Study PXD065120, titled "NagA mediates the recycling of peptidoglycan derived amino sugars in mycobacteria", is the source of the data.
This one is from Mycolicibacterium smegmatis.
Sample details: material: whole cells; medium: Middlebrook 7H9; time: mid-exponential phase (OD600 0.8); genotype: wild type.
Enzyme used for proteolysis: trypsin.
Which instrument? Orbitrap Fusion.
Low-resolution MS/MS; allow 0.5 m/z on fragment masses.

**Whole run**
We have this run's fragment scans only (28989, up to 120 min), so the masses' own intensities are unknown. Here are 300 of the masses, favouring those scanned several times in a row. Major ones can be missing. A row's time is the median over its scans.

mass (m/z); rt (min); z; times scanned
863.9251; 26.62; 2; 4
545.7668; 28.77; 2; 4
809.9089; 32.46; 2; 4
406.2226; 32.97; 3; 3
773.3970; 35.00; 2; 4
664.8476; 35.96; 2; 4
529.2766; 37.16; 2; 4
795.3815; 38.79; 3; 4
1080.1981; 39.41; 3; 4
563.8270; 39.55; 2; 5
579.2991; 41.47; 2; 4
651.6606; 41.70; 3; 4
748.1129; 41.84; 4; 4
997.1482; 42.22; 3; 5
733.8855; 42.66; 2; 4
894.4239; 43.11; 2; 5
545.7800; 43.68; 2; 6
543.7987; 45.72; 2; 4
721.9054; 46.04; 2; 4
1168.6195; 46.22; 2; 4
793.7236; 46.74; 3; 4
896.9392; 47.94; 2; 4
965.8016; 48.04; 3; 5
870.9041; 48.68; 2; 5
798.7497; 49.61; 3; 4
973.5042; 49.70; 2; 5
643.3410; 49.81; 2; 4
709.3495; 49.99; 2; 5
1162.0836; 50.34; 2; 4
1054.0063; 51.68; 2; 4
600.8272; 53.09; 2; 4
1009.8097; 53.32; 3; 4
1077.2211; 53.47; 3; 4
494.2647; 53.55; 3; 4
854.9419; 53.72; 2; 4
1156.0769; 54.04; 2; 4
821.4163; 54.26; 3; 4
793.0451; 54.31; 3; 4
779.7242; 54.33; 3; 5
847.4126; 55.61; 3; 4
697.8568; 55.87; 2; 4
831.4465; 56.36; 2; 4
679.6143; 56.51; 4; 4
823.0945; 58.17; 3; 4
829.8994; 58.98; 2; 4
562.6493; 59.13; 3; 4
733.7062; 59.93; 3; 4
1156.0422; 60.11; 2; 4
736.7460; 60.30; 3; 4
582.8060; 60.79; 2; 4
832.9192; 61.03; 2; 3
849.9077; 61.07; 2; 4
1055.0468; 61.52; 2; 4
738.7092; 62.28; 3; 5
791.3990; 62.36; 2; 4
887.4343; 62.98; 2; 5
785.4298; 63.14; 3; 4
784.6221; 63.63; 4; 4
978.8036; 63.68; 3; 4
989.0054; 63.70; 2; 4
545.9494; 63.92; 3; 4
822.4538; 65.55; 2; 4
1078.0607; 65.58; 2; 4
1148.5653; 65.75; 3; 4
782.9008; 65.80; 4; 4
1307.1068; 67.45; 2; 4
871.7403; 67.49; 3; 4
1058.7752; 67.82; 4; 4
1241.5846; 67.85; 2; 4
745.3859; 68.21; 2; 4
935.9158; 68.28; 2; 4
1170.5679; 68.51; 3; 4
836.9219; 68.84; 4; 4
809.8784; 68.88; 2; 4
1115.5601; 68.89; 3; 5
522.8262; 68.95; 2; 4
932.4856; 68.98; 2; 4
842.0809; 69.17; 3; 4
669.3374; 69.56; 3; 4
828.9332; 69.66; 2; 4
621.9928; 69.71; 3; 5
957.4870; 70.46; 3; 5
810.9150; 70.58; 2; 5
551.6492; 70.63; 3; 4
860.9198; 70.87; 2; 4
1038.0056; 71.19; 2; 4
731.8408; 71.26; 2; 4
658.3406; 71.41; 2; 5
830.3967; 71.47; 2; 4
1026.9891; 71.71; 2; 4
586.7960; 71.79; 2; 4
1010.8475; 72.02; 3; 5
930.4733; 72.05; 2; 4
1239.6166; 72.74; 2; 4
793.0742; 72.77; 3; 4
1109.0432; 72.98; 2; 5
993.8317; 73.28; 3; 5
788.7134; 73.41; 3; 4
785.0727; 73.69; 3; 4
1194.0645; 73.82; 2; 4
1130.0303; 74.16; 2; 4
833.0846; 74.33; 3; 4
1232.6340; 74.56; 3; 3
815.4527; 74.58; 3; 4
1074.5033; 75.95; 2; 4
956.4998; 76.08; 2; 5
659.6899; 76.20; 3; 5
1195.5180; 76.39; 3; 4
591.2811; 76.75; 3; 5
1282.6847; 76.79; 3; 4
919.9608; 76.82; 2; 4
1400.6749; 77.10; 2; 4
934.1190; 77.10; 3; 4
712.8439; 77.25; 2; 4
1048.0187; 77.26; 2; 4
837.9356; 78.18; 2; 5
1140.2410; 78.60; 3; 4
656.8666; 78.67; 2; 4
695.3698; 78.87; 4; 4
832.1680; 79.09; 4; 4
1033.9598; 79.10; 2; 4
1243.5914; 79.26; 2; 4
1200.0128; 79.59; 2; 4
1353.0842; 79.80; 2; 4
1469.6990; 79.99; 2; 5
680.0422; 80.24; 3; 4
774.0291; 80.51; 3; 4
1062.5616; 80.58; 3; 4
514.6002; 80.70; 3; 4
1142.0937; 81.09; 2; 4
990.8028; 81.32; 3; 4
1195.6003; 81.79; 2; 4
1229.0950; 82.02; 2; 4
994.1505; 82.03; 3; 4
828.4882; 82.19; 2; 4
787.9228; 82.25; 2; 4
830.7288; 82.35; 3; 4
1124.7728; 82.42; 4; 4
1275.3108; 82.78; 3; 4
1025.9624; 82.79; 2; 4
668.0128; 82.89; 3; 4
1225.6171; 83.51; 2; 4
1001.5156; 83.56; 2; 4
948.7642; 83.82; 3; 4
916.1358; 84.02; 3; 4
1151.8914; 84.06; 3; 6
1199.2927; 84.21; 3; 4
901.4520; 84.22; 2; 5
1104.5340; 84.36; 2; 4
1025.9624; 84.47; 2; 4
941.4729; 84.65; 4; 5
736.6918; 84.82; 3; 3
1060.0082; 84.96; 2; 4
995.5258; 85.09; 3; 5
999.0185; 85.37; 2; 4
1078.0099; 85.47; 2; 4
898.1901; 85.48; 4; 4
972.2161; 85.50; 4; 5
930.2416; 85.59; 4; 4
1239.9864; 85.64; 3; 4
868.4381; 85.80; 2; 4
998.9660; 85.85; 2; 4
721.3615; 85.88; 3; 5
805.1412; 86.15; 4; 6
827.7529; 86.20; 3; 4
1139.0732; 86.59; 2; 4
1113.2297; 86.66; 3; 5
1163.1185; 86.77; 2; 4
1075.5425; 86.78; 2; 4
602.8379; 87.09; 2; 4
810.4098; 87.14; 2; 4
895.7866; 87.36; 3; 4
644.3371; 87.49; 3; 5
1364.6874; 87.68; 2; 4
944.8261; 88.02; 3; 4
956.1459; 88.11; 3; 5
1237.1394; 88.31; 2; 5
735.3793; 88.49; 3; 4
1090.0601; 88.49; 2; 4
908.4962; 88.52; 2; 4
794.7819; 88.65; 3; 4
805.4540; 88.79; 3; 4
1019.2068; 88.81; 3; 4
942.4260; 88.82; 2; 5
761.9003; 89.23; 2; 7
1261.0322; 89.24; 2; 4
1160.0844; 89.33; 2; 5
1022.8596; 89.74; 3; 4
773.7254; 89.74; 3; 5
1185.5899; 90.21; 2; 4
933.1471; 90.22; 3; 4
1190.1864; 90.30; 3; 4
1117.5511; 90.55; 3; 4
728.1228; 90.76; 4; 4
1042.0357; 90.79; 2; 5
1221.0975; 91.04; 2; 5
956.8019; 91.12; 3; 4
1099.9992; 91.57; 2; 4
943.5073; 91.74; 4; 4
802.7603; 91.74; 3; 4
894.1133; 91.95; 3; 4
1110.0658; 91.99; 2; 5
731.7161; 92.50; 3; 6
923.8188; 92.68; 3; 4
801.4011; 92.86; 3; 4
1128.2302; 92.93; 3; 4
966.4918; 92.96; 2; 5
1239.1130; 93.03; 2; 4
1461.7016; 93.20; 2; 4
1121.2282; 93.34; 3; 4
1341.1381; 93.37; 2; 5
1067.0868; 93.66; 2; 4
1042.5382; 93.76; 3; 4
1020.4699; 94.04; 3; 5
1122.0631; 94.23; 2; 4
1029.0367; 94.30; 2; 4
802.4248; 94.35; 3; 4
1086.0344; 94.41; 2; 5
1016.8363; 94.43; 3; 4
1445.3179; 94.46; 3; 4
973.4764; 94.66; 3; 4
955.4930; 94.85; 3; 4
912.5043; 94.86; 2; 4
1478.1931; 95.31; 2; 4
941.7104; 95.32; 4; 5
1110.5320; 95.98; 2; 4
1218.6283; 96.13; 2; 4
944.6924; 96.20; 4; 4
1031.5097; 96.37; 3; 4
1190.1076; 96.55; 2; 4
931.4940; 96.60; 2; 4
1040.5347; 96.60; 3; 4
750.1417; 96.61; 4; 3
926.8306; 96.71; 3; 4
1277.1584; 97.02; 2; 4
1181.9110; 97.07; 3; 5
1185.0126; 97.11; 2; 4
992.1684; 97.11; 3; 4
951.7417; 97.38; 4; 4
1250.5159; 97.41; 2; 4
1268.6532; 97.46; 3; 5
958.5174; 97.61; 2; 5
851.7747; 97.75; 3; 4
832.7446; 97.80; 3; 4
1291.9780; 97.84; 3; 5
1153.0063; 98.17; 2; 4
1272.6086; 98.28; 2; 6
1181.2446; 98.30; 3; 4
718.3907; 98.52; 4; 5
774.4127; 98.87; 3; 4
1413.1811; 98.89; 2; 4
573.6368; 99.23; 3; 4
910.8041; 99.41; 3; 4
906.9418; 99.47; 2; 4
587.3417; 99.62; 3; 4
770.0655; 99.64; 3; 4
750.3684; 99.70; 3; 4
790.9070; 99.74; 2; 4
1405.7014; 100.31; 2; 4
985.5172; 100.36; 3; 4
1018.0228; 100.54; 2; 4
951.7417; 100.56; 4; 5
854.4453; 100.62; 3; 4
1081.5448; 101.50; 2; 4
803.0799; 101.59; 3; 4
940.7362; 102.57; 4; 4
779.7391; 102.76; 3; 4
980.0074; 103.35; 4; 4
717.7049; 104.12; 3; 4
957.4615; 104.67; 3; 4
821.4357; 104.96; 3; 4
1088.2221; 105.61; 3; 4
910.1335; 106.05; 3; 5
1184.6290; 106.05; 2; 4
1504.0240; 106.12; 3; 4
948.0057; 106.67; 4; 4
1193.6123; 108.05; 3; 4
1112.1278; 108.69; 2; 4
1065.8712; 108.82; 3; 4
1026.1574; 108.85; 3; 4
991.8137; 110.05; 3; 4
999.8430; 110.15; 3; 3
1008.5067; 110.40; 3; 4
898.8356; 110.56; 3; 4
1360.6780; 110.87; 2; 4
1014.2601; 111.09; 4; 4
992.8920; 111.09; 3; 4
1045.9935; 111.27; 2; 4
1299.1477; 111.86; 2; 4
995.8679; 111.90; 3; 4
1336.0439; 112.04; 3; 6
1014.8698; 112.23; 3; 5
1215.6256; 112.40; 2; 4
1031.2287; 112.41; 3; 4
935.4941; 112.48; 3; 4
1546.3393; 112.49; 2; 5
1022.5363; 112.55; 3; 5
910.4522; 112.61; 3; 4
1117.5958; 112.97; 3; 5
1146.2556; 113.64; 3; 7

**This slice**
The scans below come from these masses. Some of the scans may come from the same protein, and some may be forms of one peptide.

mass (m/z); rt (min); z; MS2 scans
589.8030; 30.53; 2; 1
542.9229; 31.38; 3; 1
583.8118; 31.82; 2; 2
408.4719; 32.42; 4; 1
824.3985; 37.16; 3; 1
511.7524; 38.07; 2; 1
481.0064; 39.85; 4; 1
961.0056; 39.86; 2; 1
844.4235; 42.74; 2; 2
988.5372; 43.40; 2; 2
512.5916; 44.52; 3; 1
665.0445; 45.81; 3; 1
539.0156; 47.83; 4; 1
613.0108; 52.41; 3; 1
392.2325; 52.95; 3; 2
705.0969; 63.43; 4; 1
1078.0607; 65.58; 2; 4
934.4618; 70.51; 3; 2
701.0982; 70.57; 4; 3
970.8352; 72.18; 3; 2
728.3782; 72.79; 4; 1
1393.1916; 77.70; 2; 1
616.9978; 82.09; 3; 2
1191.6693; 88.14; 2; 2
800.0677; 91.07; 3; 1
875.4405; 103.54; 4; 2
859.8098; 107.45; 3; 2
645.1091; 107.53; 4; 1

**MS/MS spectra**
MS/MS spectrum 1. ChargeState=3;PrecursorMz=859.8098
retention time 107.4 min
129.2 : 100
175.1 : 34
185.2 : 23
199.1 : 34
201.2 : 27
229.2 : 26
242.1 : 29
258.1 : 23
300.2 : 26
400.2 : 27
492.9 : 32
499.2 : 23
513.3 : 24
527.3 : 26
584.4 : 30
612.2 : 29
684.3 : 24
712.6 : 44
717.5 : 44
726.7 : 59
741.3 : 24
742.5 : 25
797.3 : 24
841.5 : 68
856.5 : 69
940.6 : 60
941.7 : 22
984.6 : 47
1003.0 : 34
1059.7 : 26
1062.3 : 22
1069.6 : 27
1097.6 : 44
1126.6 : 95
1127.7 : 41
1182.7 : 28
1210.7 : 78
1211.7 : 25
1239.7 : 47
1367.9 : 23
Fragment assignments: y1 175.1, y5 527.3, y6 584.4, y7 712.6, y8 841.5, y9 940.6, y10 1126.6, y11 1239.7, y12 1367.9, y14 2+ 797.3, b2 129.2, b4 400.2, b5 2+ 258.1, b8 856.5, b9 984.6, b9 2+ 492.9, b10 1097.6, b11 1210.7, b13 2+ 726.7, b13-H2O 2+ 717.5, a10 1069.6, a11 1182.7, y12 2+ or b18 3+ 684.3, y13 2+ or b7 741.3, y9 iso1 941.7, y10 iso1 1127.7, b11 iso1 1211.7
Plausible peptides:
* GADRDLLDQLLKLWVEQGALPAR (confidence 99%)
From: Clavaldehyde dehydrogenase (MSMEG_4742, A0R1G3)

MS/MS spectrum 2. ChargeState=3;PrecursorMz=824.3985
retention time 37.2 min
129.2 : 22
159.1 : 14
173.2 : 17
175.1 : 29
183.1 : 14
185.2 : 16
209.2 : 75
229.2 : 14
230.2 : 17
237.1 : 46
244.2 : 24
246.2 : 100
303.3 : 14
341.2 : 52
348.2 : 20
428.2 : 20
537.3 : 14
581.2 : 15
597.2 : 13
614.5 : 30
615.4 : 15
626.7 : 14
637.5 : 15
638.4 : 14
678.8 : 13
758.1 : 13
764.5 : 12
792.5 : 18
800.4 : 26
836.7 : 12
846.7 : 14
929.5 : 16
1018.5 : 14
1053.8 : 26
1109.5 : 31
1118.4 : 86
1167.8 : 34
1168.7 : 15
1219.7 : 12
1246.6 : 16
Fragment assignments: y1 175.1, y2 246.2, y8 800.4, y11 2+ 626.7, y15 2+ 846.7, y20 2+ 1053.8, y21 2+ 1118.4, y22 2+ 1167.8, b2 237.1, b12 1219.7, b13 2+ 678.8, b15 2+ 836.7, y2-NH3 229.2, b3-H2O 348.2, a2 209.2, y9 or b17 2+ 929.5, imm. W 159.1
Plausible peptides:
* HVEAGNGDRVAIHWEGEPVGDAR (confidence 99%)
From: Acetyl-coenzyme A synthetase (acsA, A0R5G1)

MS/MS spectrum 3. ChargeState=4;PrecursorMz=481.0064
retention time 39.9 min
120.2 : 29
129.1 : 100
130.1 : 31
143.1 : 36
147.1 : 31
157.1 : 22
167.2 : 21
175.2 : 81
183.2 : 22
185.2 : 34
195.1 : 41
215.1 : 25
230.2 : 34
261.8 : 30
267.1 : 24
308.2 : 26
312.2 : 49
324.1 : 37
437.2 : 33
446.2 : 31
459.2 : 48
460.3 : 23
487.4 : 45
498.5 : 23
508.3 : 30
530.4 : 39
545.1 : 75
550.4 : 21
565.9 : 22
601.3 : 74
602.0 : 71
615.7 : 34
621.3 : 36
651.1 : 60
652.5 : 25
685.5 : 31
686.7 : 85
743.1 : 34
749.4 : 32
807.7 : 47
Fragment assignments: y1 175.2, y2 312.2, y3 459.2, y3 2+ 230.2, y4 530.4, y8 2+ 487.4, y9 2+ 545.1, y10 2+ 601.3, y11 2+ 651.1, y12 2+ 686.7, y13 2+ 743.1, y14 2+ 807.7, b3 308.2, b4 437.2, b5 550.4, b6 621.3, y1-H2O 157.1, a2 143.1, imm. F 120.2
Plausible peptides:
* IGHEIAVIDRDATAFHR (confidence 99%)
From: Trk system potassium uptake protein TrkA (MSMEG_2771, A0QW14)

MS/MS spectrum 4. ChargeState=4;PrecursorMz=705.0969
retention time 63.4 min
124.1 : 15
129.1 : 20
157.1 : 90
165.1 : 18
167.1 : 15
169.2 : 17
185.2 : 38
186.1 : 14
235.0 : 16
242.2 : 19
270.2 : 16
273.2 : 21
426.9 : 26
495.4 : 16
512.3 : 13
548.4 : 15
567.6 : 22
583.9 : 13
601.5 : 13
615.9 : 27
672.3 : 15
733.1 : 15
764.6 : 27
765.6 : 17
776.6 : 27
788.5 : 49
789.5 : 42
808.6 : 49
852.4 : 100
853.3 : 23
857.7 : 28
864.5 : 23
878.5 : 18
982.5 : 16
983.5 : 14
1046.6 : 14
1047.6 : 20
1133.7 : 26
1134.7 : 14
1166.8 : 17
Fragment assignments: y8 852.4, y8 2+ 426.9, y10 1046.6, y12 2+ 615.9, y13 2+ 672.3, y17 2+ 808.6, b2 185.2, b3 242.2, b2-H2O 167.1, a2 or y1-H2O 157.1, b9 2+ or y9 2+ 495.4, y8 iso1 853.3
Plausible peptides:
* ALGM[+15.9949]DEDKLNVSGGAIALGHPFGM[+15.9949]TGAR (confidence 90%)
From: Beta-ketoadipyl CoA thiolase (MSMEG_5273, A0R2Y1)

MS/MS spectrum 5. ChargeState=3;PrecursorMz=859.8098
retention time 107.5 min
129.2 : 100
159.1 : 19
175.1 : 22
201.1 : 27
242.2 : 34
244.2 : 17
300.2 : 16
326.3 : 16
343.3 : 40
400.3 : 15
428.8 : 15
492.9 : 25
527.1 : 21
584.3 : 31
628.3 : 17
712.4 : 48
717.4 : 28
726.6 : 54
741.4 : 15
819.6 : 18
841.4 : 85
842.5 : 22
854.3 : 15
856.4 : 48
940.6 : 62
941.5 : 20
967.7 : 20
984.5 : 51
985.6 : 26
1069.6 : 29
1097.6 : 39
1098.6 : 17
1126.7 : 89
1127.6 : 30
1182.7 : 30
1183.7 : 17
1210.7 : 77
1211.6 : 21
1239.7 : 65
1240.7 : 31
The same precursor as scan 1 and at about the same time. Recurring here: scan 1's b13 2+, y1, y6, y7, y8, y9, y10 and y11.
Fragment assignments: y1 175.1, y3 343.3, y6 584.3, y7 712.4, y8 841.4, y9 940.6, y10 1126.7, y11 1239.7, b2 129.2, b3 244.2, b4 400.3, b4 2+ 201.1, b6 628.3, b7 741.4, b8 856.4, b8 2+ 428.8, b9 984.5, b9 2+ 492.9, b10 1097.6, b11 1210.7, b13 2+ 726.6, b14 2+ 819.6, b13-H2O 2+ 717.4, a10 1069.6, a11 1182.7, imm. W 159.1, y8 iso1 842.5, y9 iso1 941.5, b9 iso1 985.6, b10 iso1 1098.6, y10 iso1 1127.6, b11 iso1 1211.6, y11 iso1 1240.7
Plausible peptides:
* GADRDLLDQLLKLWVEQGALPAR (confidence 99%)
From: Clavaldehyde dehydrogenase (MSMEG_4742, A0R1G3)

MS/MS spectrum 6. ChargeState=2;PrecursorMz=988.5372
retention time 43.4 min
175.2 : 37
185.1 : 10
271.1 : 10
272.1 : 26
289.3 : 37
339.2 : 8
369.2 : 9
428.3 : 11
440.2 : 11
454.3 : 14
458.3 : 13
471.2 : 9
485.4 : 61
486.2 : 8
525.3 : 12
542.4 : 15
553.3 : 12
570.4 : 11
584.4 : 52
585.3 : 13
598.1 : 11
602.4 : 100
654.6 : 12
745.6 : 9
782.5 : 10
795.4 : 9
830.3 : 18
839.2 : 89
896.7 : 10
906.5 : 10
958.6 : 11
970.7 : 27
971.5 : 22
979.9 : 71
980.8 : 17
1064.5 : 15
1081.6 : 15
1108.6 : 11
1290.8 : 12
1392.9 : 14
Fragment assignments: y1 175.2, y3 428.3, y4 485.4, y5 584.4, y10 1081.6, y11 2+ 598.1, y12 2+ 654.6, y16 2+ 839.2, y17 2+ 896.7, b2 185.1, b5 471.2, b6 570.4, b8 782.5, b14 1392.9, y8-NH3 906.5, y10-NH3 1064.5, y12-NH3 1290.8, b5-NH3 454.3, b6-NH3 553.3, a6 542.4, y2 or a3 272.1, precursor-H2O 2+ 979.9, y4 iso1 486.2, y5 iso1 585.3
Plausible peptides:
* LADNGVVLIASSHDVGRPR (confidence 99%)
From: Clavaldehyde dehydrogenase (MSMEG_4742, A0R1G3)

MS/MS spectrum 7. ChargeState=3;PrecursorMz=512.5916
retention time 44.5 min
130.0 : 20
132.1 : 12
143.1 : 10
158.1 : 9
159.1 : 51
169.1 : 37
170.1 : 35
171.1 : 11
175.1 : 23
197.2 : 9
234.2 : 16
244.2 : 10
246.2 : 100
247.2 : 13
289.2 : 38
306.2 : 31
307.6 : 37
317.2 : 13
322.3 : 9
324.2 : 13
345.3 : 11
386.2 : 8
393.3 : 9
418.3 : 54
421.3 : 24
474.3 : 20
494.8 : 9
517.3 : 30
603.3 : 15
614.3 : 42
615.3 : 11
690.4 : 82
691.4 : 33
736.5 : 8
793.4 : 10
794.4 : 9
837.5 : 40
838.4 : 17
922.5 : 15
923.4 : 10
Fragment assignments: y1 175.1, y2 246.2, y4 418.3, y5 517.3, y6 614.3, y6 2+ 307.6, b4 421.3, b6 736.5, b7 793.4, b8 922.5, y1-NH3 158.1, a2 143.1, imm. W 159.1, y6 iso1 615.3, b8 iso1 923.4
Plausible peptides:
* VAIHWEGEPVGDAR (confidence 99%)
From: Acetyl-coenzyme A synthetase (acsA, A0R5G1)

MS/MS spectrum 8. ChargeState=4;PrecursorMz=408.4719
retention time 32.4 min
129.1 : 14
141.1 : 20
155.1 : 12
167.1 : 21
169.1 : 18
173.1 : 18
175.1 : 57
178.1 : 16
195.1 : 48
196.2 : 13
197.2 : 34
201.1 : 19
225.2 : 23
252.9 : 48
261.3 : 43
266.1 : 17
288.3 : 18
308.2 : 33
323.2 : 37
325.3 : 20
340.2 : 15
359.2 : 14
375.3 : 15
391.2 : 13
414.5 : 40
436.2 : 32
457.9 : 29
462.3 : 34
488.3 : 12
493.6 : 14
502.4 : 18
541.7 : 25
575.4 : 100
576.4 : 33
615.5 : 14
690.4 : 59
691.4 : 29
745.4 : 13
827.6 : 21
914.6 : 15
Fragment assignments: y1 175.1, y2 288.3, y3 375.3, y4 462.3, y5 575.4, y6 690.4, y7 827.6, y7 2+ 414.5, y8 914.6, y8 2+ 457.9, y9 2+ 493.6, y10 2+ 541.7, b3 308.2, b4 436.2, b7 2+ 359.2, y5 iso1 576.4, y6 iso1 691.4
Plausible peptides:
* LGHQIPASHDLSSLR (confidence 99%)
From: Acetyl-coenzyme A synthetase (acsA, A0R5G1)

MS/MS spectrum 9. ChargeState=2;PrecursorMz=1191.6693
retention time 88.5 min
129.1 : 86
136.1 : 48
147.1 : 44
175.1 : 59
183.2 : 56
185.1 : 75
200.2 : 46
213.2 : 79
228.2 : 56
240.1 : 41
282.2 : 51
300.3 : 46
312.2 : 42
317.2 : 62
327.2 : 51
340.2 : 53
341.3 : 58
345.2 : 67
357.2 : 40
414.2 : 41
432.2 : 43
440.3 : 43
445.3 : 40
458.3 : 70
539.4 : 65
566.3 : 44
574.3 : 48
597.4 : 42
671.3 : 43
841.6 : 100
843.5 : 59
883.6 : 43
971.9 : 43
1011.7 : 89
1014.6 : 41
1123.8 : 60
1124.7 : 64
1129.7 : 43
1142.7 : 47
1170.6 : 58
Fragment assignments: y1 147.1, y4 445.3, y5 574.3, y8 841.6, y10 1011.7, y11 1142.7, b2 213.2, b3 300.3, b5 458.3, y1-H2O 129.1, b3-H2O 282.2, b5-H2O 440.3, b6-H2O 539.4, a2 185.1
Plausible peptides:
* IVSTGVSGLSPEIMGLGPIEAVKK (confidence 90%)
From: Beta-ketoadipyl CoA thiolase (MSMEG_5273, A0R2Y1)

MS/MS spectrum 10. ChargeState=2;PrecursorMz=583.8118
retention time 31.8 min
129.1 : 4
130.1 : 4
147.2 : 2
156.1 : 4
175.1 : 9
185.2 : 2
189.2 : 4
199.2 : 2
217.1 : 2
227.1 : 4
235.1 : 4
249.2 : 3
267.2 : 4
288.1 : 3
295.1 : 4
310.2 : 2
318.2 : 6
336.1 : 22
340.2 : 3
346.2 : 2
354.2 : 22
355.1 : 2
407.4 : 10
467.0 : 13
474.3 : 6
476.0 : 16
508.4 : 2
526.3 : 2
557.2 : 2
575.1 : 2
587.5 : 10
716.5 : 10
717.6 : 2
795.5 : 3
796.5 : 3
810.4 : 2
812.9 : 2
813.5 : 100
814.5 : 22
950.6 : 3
Fragment assignments: y1 175.1, y2 288.1, y4 474.3, y5 587.5, y6 716.5, y7 813.5, y7 2+ 407.4, y8 950.6, y8 2+ 476.0, b2 217.1, b3 354.2, y7-H2O 795.5, y8-H2O 2+ 467.0, b2-H2O 199.2, b3-H2O 336.1, a2 189.2, b3 iso1 355.1, y6 iso1 717.6, y7 iso1 814.5
Plausible peptides:
* SEHPELSVIR (confidence 99%)
From: Clavaldehyde dehydrogenase (MSMEG_4742, A0R1G3)

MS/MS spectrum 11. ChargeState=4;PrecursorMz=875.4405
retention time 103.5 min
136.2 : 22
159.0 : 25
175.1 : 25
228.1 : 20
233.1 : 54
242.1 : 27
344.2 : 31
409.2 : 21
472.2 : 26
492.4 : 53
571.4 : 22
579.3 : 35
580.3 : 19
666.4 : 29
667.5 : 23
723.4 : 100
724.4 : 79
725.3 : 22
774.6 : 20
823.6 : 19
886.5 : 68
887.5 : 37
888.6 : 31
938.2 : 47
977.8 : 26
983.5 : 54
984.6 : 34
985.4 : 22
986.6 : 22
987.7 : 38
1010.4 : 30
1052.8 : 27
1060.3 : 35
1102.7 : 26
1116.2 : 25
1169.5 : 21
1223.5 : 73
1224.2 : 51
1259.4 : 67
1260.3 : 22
Fragment assignments: y1 175.1, y3 409.2, y5 579.3, y6 666.4, y7 723.4, y8 886.5, y9 983.5, y9 2+ 492.4, y11 1169.5, y29 3+ 1052.8, b3 344.2, b4 472.2, b5 571.4, b22 2+ 1223.5, y22 2+ or b20 2+ 1116.2, imm. Y 136.2, imm. W 159.0, y8 iso1 887.5, y9 iso1 984.6
Plausible peptides:
* DDLQVWQNRLDELGIAHGGIVDAPYGSGLSFR (confidence 90%)
From: Glyoxalase/bleomycin resistance protein/dioxygenase (MSMEG_4313, A0R0A1)

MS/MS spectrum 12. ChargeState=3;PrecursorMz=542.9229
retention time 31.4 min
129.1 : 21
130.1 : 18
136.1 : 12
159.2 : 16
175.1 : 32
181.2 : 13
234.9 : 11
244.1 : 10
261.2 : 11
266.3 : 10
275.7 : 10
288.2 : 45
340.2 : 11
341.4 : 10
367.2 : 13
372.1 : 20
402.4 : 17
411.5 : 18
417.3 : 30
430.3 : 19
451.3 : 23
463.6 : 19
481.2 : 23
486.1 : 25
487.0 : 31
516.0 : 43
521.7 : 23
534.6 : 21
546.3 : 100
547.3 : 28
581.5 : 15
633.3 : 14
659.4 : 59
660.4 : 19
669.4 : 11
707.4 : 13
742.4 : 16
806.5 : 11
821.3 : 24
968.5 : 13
Fragment assignments: y1 175.1, y2 288.2, y3 417.3, y4 546.3, y5 659.4, y6 806.5, b2 159.2, b4 367.2, b6 481.2, b8 707.4, b9 821.3, b9 2+ 411.5, b10 968.5, b9-H2O 2+ 402.4, y4 iso1 547.3, y5 iso1 660.4
Plausible peptides:
* ASAHGGPENM[+15.9949]IEELR (confidence 99%)
From: Acetyl-coenzyme A synthetase (acsA, A0R5G1)

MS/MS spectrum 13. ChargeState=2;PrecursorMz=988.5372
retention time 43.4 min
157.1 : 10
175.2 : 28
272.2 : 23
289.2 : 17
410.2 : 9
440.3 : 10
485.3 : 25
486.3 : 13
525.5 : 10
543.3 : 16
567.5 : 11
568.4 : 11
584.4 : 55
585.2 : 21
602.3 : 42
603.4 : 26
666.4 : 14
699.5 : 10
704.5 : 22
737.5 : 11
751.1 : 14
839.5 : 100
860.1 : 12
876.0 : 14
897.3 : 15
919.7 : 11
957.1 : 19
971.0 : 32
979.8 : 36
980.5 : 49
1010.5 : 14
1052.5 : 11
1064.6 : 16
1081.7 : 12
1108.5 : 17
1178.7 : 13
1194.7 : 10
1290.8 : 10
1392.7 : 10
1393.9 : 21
The same precursor as scan 6 and at about the same time. Recurring here: scan 6's b14, y1, y4, y5 and y10.
Fragment assignments: y1 175.2, y4 485.3, y5 584.4, y6 699.5, y9 1010.5, y10 1081.7, y11 1194.7, b14 1392.7, y3-H2O 410.2, y5-NH3 567.5, y10-NH3 1064.6, y12-NH3 1290.8, y1-H2O or a2 157.1, y2 or a3 272.2, precursor-H2O 2+ 979.8, precursor-NH3 2+ 980.5
Plausible peptides:
* LADNGVVLIASSHDVGRPR (confidence 90%)
From: Clavaldehyde dehydrogenase (MSMEG_4742, A0R1G3)

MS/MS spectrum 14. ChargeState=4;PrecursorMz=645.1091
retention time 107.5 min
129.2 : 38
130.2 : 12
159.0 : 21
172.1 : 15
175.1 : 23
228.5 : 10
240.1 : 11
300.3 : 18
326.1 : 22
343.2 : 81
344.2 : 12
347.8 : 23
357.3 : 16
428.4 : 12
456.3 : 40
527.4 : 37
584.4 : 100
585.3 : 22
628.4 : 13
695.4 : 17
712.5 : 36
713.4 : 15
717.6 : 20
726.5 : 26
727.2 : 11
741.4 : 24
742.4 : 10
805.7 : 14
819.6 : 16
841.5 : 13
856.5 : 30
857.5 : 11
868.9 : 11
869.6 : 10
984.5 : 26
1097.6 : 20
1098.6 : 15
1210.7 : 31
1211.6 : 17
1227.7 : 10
The same neutral mass as scan 1, in a different charge state and at about the same time. Shared peaks include scan 1's b10, b11, b13 2+, y1, y5, y6, y7 and y8.
Fragment assignments: y1 175.1, y3 343.2, y3 2+ 172.1, y4 456.3, y5 527.4, y6 584.4, y7 712.5, y8 841.5, b2 129.2, b6 628.4, b7 741.4, b8 856.5, b9 984.5, b10 1097.6, b11 1210.7, b13 2+ 726.5, b14 2+ 819.6, b15 2+ 868.9, y3-NH3 326.1, y7-NH3 695.4, b13-H2O 2+ 717.6, imm. W 159.0, y6 iso1 585.3, y7 iso1 713.4, b7 iso1 742.4, b8 iso1 857.5, b10 iso1 1098.6, b11 iso1 1211.6
Plausible peptides:
* GADRDLLDQLLKLWVEQGALPAR (confidence 99%)
From: Clavaldehyde dehydrogenase (MSMEG_4742, A0R1G3)

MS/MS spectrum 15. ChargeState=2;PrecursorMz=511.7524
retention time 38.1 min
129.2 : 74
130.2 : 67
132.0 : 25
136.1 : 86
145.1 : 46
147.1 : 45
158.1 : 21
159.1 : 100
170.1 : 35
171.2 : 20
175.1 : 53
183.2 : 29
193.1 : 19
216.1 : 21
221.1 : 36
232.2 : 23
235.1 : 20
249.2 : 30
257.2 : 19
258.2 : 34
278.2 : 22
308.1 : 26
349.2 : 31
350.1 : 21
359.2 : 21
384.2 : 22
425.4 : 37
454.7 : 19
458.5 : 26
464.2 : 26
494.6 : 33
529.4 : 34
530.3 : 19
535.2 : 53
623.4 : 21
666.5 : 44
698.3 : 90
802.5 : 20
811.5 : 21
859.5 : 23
Fragment assignments: y1 147.1, y2 278.2, y3 349.2, y4 464.2, y5 535.2, y6 698.3, y7 811.5, y8 2+ 454.7, b3-NH3 308.1, imm. Y 136.1
Plausible peptides:
* NPLYADAMK (confidence 99%)
From: Beta-ketoadipyl CoA thiolase (MSMEG_5273, A0R2Y1)

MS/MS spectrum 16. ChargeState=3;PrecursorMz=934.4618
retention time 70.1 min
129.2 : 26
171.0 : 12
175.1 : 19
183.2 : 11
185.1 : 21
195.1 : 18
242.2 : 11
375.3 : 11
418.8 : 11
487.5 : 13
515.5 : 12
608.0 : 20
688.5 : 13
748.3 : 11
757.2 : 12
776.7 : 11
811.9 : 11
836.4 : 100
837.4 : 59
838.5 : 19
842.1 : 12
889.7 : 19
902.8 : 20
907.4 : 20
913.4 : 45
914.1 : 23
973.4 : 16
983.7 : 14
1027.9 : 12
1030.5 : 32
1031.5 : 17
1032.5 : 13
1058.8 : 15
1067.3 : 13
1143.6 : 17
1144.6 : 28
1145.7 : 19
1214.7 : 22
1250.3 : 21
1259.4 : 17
Relative to scan 4, this peptide measures about 15.99 Da lighter. The peaks in common include scan 4's b2 and b3. Shifted by that mass, divided by the ion's charge: scan 4's y8 to 836.4, y8 2+ to 418.8, y10 to 1030.5, y12 2+ to 608.0.
Fragment assignments: y1 175.1, y8 836.4, y8 2+ 418.8, y9 973.4, y9 2+ 487.5, y10 1030.5, y11 1143.6, y12 1214.7, y12 2+ 608.0, y16 2+ 757.2, y19 2+ 907.4, y21 2+ 1027.9, b2 185.1, b3 242.2, b4 2+ 195.1, b7 748.3, b20 2+ 983.7, b21 3+ 688.5, b25 2+ 1250.3, y8 iso1 837.4, y10 iso1 1031.5
Plausible peptides:
* ALGM[+15.9949]DEDKLNVSGGAIALGHPFGMTGAR (confidence 90%)
From: Beta-ketoadipyl CoA thiolase (MSMEG_5273, A0R2Y1)

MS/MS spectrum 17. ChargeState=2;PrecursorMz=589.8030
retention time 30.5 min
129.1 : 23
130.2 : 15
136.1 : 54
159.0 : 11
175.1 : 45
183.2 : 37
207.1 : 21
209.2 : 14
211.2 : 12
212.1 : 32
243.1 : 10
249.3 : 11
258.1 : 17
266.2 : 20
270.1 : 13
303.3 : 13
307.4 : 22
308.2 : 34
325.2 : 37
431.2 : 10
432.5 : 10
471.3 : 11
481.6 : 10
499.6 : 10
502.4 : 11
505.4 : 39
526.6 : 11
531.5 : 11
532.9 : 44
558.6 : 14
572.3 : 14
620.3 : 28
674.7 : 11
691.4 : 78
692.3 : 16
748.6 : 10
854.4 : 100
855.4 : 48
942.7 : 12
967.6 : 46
Relative to scan 15, this peptide measures about 156.10 Da heavier. Shifted by that mass: that scan's y1 to 303.3 (y2 here), y3 to 505.4 (y4 here), y4 to 620.3 (y5 here), y5 to 691.4 (y6 here), y6 to 854.4 (y7 here).
Fragment assignments: y1 175.1, y2 303.3, y4 505.4, y5 620.3, y6 691.4, y7 854.4, y8 967.6, y9 2+ 532.9, b2 212.1, b3 325.2, b3-NH3 308.2, b4-NH3 471.3, imm. Y 136.1, y6 iso1 692.3, y7 iso1 855.4
Plausible peptides:
* NPLYADAMKR (confidence 99%)
From: Beta-ketoadipyl CoA thiolase (MSMEG_5273, A0R2Y1)

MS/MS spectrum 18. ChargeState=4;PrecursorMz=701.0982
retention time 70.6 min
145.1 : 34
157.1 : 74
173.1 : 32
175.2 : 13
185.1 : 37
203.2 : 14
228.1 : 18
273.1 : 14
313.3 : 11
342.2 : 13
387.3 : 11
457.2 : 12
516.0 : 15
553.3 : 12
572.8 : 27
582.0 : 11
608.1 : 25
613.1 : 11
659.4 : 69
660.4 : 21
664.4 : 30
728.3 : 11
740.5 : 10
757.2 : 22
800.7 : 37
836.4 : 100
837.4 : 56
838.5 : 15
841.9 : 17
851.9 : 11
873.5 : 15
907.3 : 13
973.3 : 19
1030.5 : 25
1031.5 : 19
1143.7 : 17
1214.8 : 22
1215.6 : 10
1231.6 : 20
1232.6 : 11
Same neutral mass as scan 16, at another charge and at about the same time. Recurring here: that scan's y8, y9, y10, y11, y12, y12 2+, y16 2+ and y19 2+.
Fragment assignments: y1 175.2, y8 836.4, y9 973.3, y10 1030.5, y10 2+ 516.0, y11 1143.7, y12 1214.8, y12 2+ 608.1, y13 2+ 664.4, y15 2+ 728.3, y16 2+ 757.2, y17 2+ 800.7, y19 2+ 907.3, y26 3+ 873.5, b2 185.1, y2-H2O 228.1, y4-NH3 387.3, a2 or y1-H2O 157.1, y8 iso1 837.4, y10 iso1 1031.5, y12 iso1 1215.6
Plausible peptides:
* ALGM[+15.9949]DEDKLNVSGGAIALGHPFGMTGAR (confidence 90%)
From: Beta-ketoadipyl CoA thiolase (MSMEG_5273, A0R2Y1)

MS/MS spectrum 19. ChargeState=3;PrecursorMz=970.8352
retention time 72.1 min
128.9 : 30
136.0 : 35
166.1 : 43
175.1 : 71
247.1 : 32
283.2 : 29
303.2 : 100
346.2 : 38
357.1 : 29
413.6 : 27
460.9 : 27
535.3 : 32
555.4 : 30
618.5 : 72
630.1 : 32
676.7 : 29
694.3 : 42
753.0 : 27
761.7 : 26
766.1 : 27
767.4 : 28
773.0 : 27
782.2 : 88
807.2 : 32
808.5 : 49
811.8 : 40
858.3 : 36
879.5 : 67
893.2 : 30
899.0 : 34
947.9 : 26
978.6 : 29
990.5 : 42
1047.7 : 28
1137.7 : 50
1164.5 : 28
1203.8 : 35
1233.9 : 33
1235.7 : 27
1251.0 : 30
Fragment assignments: y1 175.1, y2 303.2, y4 555.4, y8 990.5, y9 1137.7, y11 2+ 676.7, y14 2+ 782.2, y20 3+ 761.7, y21 3+ 807.2, y24 3+ 899.0, b8 879.5, b9 978.6, b10 1164.5, b11 1235.7, b11 2+ 618.5, y14-H2O 2+ 773.0, y24-H2O 3+ or y24-NH3 3+ 893.2
Plausible peptides:
* TDAGFHHIVWALPGGTLFGIHQHDKR (confidence 99%)
From: Glyoxalase/bleomycin resistance protein/dioxygenase (MSMEG_4313, A0R0A1)

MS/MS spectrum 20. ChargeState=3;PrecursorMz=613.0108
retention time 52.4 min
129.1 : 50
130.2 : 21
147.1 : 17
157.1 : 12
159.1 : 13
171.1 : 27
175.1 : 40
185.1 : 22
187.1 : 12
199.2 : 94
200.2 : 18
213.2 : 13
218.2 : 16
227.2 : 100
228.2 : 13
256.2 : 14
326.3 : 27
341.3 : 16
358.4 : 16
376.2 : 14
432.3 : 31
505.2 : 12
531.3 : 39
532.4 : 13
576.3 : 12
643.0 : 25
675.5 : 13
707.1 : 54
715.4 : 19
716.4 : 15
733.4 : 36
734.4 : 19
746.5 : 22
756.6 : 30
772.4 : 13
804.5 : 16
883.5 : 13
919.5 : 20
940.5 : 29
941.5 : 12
Fragment assignments: y1 147.1, y2 218.2, y4 376.2, y5 505.2, y6 576.3, y7 675.5, y8 746.5, y9 883.5, y10 940.5, y14 2+ 643.0, y16 2+ 707.1, y17 2+ 756.6, b2 227.2, b3 326.3, y1-H2O 129.1, a2 199.2, y10 iso1 941.5
Plausible peptides:
* LLVVGASSGIGHAVAESAAK (confidence 99%)
From: Clavaldehyde dehydrogenase (MSMEG_4742, A0R1G3)

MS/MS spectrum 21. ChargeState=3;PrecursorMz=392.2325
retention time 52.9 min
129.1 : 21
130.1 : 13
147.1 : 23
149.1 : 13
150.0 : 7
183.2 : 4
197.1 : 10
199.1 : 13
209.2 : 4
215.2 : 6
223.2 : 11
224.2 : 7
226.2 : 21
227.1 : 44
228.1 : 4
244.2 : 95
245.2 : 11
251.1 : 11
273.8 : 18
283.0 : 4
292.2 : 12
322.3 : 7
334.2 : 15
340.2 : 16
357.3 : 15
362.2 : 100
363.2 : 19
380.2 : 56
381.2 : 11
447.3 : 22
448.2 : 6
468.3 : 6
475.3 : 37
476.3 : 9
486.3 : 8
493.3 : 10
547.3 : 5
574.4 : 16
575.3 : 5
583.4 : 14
Fragment assignments: y1 147.1, y2 244.2, y3 357.3, y4 486.3, y5 583.4, y5 2+ 292.2, b3 380.2, b4 493.3, y1-H2O 129.1, y2-H2O 226.2, y2-NH3 227.1, y3-NH3 340.2, y4-H2O 468.3, b3-H2O 362.2, b4-H2O 475.3, b5-H2O 574.4, a2 215.2, b3-H2O iso1 363.2, b3 iso1 381.2, b4-H2O iso1 476.3, b5-H2O iso1 575.3
Plausible peptides:
* EIHIVPELPK (confidence 99%)
From: Acetyl-coenzyme A synthetase (acsA, A0R5G1)

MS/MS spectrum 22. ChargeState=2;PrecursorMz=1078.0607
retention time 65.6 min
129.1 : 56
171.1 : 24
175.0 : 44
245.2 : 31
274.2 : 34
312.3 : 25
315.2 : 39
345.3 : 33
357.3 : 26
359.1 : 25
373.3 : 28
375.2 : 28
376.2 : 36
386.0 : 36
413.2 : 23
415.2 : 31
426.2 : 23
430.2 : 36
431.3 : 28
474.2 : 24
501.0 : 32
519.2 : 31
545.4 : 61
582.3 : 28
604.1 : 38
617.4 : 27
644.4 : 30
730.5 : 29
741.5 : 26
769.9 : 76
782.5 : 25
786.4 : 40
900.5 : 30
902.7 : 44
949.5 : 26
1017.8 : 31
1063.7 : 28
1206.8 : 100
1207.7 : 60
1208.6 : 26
Fragment assignments: y1 175.0, y3 375.2, y4 474.2, y5 545.4, y6 644.4, y11 1206.8, y11 2+ 604.1, y14 2+ 769.9, b10 949.5, y3-H2O 357.3, a6 519.2, y2 or a3 274.2, y11 iso1 1207.7
Plausible peptides:
* VDSSSAAPSFPTLNHVAVTVR (confidence 90%)
From: Glyoxalase/bleomycin resistance protein/dioxygenase (MSMEG_4313, A0R0A1)

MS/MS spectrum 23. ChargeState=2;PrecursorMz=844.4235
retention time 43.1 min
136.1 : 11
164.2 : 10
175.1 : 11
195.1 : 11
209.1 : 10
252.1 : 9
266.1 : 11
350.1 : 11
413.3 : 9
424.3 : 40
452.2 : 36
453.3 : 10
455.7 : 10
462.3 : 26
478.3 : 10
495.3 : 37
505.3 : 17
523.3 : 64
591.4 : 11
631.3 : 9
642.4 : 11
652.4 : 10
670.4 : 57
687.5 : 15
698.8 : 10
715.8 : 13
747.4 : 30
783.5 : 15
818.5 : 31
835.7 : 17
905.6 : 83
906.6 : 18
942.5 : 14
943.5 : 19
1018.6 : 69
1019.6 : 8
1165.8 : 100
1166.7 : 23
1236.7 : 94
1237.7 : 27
Fragment assignments: y1 175.1, y4 462.3, y5 591.4, y7 747.4, y8 818.5, y9 905.6, y10 1018.6, y11 1165.8, y12 1236.7, y13 2+ 687.5, b5 452.2, b6 523.3, b7 670.4, b8 783.5, b6-H2O 505.3, b7-H2O 652.4, a5 424.3, a6 495.3, a7 642.4, precursor-H2O 2+ 835.7, b5 iso1 453.3, y9 iso1 906.6, y10 iso1 1019.6, y11 iso1 1166.7, y12 iso1 1237.7
Plausible peptides:
* AGEGHAFISAGVETVSR (confidence 99%)
From: Beta-ketoadipyl CoA thiolase (MSMEG_5273, A0R2Y1)

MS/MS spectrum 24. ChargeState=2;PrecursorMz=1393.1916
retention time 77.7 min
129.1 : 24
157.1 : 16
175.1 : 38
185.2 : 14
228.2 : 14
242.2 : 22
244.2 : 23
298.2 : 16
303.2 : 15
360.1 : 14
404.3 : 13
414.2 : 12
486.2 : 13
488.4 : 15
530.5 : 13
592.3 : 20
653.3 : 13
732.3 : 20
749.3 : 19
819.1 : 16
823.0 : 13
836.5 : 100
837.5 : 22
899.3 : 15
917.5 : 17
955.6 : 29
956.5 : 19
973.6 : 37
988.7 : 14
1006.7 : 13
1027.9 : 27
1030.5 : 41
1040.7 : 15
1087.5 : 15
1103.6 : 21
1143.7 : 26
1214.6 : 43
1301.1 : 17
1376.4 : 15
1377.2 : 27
Compared with scan 16, this peptide measures about 15.99 Da lighter. The peaks in common include that scan's b2, b3, y1, y8, y10, y11, y12 and y21 2+. Shifted by that mass: scan 16's b7 to 732.3.
Fragment assignments: y1 175.1, y3 303.2, y4 404.3, y6 592.3, y8 836.5, y10 1030.5, y11 1143.7, y12 1214.6, y21 2+ 1027.9, y26 2+ 1301.1, b2 185.2, b3 242.2, b5 488.4, b7 732.3, b10 1087.5, y2-H2O 228.2, a2 or y1-H2O 157.1, b9-H2O or y9-H2O 955.6, y9 or b9 973.6, y8 iso1 837.5
Plausible peptides:
* ALGMDEDKLNVSGGAIALGHPFGMTGAR (confidence 99%)
From: Beta-ketoadipyl CoA thiolase (MSMEG_5273, A0R2Y1)

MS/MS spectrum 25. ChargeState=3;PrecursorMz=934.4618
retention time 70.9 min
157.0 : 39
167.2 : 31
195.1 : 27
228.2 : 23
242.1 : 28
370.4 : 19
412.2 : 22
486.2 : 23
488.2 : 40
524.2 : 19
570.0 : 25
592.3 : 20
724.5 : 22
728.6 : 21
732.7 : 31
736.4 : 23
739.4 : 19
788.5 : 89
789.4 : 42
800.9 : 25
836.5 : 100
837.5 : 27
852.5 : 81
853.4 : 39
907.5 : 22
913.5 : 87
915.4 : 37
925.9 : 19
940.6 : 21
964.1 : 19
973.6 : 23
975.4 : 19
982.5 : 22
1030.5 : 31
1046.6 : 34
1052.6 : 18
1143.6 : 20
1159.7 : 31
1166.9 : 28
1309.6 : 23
The same precursor as scan 16. Recurring here: that scan's b3, y8, y9, y10, y11 and y19 2+.
Fragment assignments: y6 592.3, y7 739.4, y7 2+ 370.4, y8 836.5, y9 973.6, y10 1030.5, y11 1143.6, y15 2+ 728.6, y19 2+ 907.5, b3 242.1, b19 2+ 915.4, y2-H2O 228.2, b2-H2O 167.2, a2 or y1-H2O 157.0, b5-H2O or y15 3+ 486.2, y8 iso1 837.5
Plausible peptides:
* ALGM[+15.9949]DEDKLNVSGGAIALGHPFGMTGAR (confidence 65%)
* ALGMDEDKLNVSGGAIALGHPFGM[+15.9949]TGAR (confidence 25%)
From: Beta-ketoadipyl CoA thiolase (MSMEG_5273, A0R2Y1)

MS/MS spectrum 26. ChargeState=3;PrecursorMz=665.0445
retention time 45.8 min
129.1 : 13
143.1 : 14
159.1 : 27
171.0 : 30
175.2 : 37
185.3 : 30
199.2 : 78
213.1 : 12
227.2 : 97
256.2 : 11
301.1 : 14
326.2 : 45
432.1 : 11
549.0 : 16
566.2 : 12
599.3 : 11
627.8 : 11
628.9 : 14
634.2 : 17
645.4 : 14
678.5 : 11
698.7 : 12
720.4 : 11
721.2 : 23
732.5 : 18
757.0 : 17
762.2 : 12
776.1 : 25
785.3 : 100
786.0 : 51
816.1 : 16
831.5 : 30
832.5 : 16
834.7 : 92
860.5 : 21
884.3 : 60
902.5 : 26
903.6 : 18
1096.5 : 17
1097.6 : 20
Compared with scan 20, this peptide measures about 156.10 Da heavier. Shared peaks include that scan's b2 and b3. Moved by the same mass, divided by the ion's charge: scan 20's y6 to 732.5 (y7 here), y7 to 831.5 (y8 here), y8 to 902.5 (y9 here), y10 to 1096.5 (y11 here), y14 2+ to 721.2 (y15 2+ here).
Fragment assignments: y1 175.2, y7 732.5, y8 831.5, y9 902.5, y11 1096.5, y11 2+ 549.0, y13 2+ 634.2, y15 2+ 721.2, y17 2+ 785.3, y18 2+ 834.7, y19 2+ 884.3, y20 3+ 627.8, b2 227.2, b3 326.2, y17-H2O 2+ 776.1, a2 199.2, y8 iso1 832.5, y9 iso1 903.6
Plausible peptides:
* LLVVGASSGIGHAVAESAAKR (confidence 99%)
From: Clavaldehyde dehydrogenase (MSMEG_4742, A0R1G3)

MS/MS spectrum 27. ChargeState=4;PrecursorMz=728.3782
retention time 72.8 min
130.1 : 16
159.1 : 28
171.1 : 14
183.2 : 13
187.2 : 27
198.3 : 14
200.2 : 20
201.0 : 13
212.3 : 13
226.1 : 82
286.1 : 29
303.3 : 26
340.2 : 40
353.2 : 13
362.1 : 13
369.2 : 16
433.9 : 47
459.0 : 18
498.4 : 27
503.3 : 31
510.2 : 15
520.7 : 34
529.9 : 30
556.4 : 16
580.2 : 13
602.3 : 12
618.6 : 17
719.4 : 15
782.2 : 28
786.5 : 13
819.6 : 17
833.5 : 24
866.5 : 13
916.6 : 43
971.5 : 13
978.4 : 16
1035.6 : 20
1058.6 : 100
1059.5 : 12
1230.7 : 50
The same neutral mass as scan 19, at another charge. Shared peaks include that scan's b9, b11 2+, y2 and y14 2+.
Fragment assignments: y2 303.3, y14 2+ 782.2, b9 978.4, b11 2+ 618.6, b15 3+ 520.7, y2-NH3 286.1, imm. W 159.1
Plausible peptides:
* TDAGFHHIVWALPGGTLFGIHQHDKR (confidence 60%)
From: Glyoxalase/bleomycin resistance protein/dioxygenase (MSMEG_4313, A0R0A1), if the peptide is right

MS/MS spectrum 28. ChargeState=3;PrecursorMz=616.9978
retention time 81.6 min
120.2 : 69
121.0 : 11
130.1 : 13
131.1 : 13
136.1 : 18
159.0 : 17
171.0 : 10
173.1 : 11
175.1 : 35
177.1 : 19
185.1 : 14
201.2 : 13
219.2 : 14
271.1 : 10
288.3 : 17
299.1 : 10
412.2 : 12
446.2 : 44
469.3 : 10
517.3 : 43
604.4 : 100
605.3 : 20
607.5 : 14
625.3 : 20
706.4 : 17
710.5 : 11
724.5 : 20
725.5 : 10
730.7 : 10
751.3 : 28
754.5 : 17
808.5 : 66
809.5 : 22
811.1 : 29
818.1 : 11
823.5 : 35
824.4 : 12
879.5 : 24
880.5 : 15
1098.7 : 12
Fragment assignments: y1 175.1, y2 288.3, y4 446.2, y5 517.3, y6 604.4, y7 751.3, y8 808.5, y9 879.5, b2 171.0, b4 2+ 201.2, b6 625.3, b7 724.5, b8 823.5, b8 2+ 412.2, b11 1098.7, y2-NH3 271.1, b7-H2O 706.4, imm. F 120.2, y6 iso1 605.3, b7 iso1 725.5, y8 iso1 809.5, b8 iso1 824.4, y9 iso1 880.5
Plausible peptides:
* LGVMHSVVFAGFSASALR (confidence 99%)
From: Acetyl-coenzyme A synthetase (acsA, A0R5G1)

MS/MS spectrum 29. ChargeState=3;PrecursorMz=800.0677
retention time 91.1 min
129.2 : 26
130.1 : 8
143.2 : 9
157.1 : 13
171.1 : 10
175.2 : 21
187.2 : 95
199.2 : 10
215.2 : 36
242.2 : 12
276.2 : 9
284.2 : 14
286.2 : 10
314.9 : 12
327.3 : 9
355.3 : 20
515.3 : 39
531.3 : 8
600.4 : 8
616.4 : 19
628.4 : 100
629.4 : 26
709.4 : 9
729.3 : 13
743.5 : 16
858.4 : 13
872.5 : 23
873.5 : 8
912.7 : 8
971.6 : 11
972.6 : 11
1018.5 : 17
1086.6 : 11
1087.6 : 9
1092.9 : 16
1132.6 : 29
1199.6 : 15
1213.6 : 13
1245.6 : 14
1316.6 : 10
Fragment assignments: y1 175.2, y2 276.2, y5 531.3, y6 628.4, y6 2+ 314.9, y7 743.5, y8 872.5, y9 971.6, y10 1086.6, y21 2+ 1092.9, b2 215.2, b3 286.2, y1-H2O 157.1, a2 187.2, y11 or b12 1199.6, y6 iso1 629.4, y8 iso1 873.5, y10 iso1 1087.6
Plausible peptides:
* TLADSIGGHAFELDVEDPAAITR (confidence 99%)
From: Clavaldehyde dehydrogenase (MSMEG_4742, A0R1G3)

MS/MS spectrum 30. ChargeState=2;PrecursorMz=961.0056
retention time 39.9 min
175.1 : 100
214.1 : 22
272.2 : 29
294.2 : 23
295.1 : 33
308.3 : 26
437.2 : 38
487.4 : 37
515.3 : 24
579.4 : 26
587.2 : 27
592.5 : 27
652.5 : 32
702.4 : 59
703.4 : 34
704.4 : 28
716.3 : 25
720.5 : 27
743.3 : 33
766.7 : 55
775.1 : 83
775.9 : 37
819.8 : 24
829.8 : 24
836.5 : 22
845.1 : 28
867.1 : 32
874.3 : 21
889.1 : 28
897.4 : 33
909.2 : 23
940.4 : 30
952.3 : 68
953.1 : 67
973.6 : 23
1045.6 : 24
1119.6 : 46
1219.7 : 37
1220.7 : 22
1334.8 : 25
Same neutral mass as scan 3, in a different charge state and at about the same time. Shared peaks include scan 3's b3, b4, y1, y8 2+ and y13 2+.
Fragment assignments: y1 175.1, y6 702.4, y8 973.6, y8 2+ 487.4, y13 2+ 743.3, b3 308.3, b4 437.2, b7 720.5, b11 1219.7, y2-H2O 294.2, y10-H2O 2+ 592.5, precursor-H2O 2+ 952.3, y6 iso1 703.4, b11 iso1 1220.7
Plausible peptides:
* IGHEIAVIDRDATAFHR (confidence 90%)
From: Trk system potassium uptake protein TrkA (MSMEG_2771, A0QW14)

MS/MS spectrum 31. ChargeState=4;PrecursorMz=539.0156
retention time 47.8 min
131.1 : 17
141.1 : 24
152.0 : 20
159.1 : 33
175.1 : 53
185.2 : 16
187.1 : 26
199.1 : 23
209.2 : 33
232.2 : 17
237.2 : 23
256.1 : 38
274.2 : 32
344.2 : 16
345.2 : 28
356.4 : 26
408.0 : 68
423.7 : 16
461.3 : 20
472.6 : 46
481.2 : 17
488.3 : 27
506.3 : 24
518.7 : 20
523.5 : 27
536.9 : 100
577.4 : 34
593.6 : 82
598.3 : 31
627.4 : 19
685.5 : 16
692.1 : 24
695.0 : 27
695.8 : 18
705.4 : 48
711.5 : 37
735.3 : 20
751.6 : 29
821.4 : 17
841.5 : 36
Against scan 12, the neutral mass is about 526.29 Da heavier. Shared peaks include scan 12's b2, b6, b9 and y1.
Fragment assignments: y1 175.1, y3 345.2, y7 2+ 408.0, y8 2+ 472.6, y10 2+ 593.6, y15 3+ 577.4, y19 3+ 695.0, b2 159.1, b6 481.2, b9 821.4, b2-H2O 141.1, a2 131.1, y9 2+ or b15 3+ 536.9
Plausible peptides:
* ASAHGGPENM[+15.9949]IEELRAEVAR (confidence 99%)
From: Acetyl-coenzyme A synthetase (acsA, A0R5G1)

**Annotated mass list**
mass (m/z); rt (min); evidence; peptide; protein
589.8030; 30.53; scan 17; NPLYADAMKR; Beta-ketoadipyl CoA thiolase (A0R2Y1)
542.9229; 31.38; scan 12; ASAHGGPENM[+15.9949]IEELR; acsA
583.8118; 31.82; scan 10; SEHPELSVIR; Clavaldehyde dehydrogenase (A0R1G3)
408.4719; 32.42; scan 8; LGHQIPASHDLSSLR; acsA
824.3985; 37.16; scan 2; HVEAGNGDRVAIHWEGEPVGDAR; acsA
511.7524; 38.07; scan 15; NPLYADAMK; Beta-ketoadipyl CoA thiolase (A0R2Y1)
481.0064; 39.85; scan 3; IGHEIAVIDRDATAFHR; Trk system potassium uptake protein TrkA (A0QW14)
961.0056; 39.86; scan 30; IGHEIAVIDRDATAFHR; Trk system potassium uptake protein TrkA (A0QW14)
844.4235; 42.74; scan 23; AGEGHAFISAGVETVSR; Beta-ketoadipyl CoA thiolase (A0R2Y1)
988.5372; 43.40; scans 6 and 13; LADNGVVLIASSHDVGRPR; Clavaldehyde dehydrogenase (A0R1G3)
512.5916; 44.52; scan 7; VAIHWEGEPVGDAR; acsA
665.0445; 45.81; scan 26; LLVVGASSGIGHAVAESAAKR; Clavaldehyde dehydrogenase (A0R1G3)
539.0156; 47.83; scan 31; ASAHGGPENM[+15.9949]IEELRAEVAR; acsA
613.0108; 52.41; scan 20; LLVVGASSGIGHAVAESAAK; Clavaldehyde dehydrogenase (A0R1G3)
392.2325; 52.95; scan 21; EIHIVPELPK; acsA
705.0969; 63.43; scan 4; ALGM[+15.9949]DEDKLNVSGGAIALGHPFGM[+15.9949]TGAR; Beta-ketoadipyl CoA thiolase (A0R2Y1)
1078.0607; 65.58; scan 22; VDSSSAAPSFPTLNHVAVTVR; Glyoxalase/bleomycin resistance protein/dioxygenase (A0R0A1)
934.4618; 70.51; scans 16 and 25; ALGM[+15.9949]DEDKLNVSGGAIALGHPFGMTGAR; Beta-ketoadipyl CoA thiolase (A0R2Y1)
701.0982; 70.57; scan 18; ALGM[+15.9949]DEDKLNVSGGAIALGHPFGMTGAR; Beta-ketoadipyl CoA thiolase (A0R2Y1)
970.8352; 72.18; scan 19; TDAGFHHIVWALPGGTLFGIHQHDKR; Glyoxalase/bleomycin resistance protein/dioxygenase (A0R0A1)
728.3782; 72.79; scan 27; TDAGFHHIVWALPGGTLFGIHQHDKR (uncertain); Glyoxalase/bleomycin resistance protein/dioxygenase (A0R0A1), if the peptide is right
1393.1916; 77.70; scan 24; ALGMDEDKLNVSGGAIALGHPFGMTGAR; Beta-ketoadipyl CoA thiolase (A0R2Y1)
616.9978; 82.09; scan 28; LGVMHSVVFAGFSASALR; acsA
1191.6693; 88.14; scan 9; IVSTGVSGLSPEIMGLGPIEAVKK; Beta-ketoadipyl CoA thiolase (A0R2Y1)
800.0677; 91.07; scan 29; TLADSIGGHAFELDVEDPAAITR; Clavaldehyde dehydrogenase (A0R1G3)
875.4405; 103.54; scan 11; DDLQVWQNRLDELGIAHGGIVDAPYGSGLSFR; Glyoxalase/bleomycin resistance protein/dioxygenase (A0R0A1)
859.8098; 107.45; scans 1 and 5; GADRDLLDQLLKLWVEQGALPAR; Clavaldehyde dehydrogenase (A0R1G3)
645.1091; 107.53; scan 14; GADRDLLDQLLKLWVEQGALPAR; Clavaldehyde dehydrogenase (A0R1G3)

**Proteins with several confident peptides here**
- Scans 1, 5, 6, 10, 13, 14, 20, 26 and 29: 6 peptides of Clavaldehyde dehydrogenase (MSMEG_4742, A0R1G3). These scans cover residues 13-33, 49-71, 128-146, 168-177 and 191-213 of its 258 residues.
- Scans 2, 7, 8, 12, 21, 28 and 31: 7 peptides of Acetyl-coenzyme A synthetase (acsA, A0R5G1). These scans cover residues 373-395, 444-461, 655-669, 863-882 and 892-901 of its 940 residues.
- Scans 4, 9, 15, 16, 17, 18, 23, 24 and 25: 5 peptides of Beta-ketoadipyl CoA thiolase (MSMEG_5273, A0R2Y1). These scans cover residues 106-122, 136-145, 287-310 and 341-368 of its 405 residues.
- Scans 11, 19 and 22: 3 peptides of Glyoxalase/bleomycin resistance protein/dioxygenase (MSMEG_4313, A0R0A1). These scans cover residues 2-22, 45-70 and 94-125 of its 138 residues. Scan 27 may belong here too.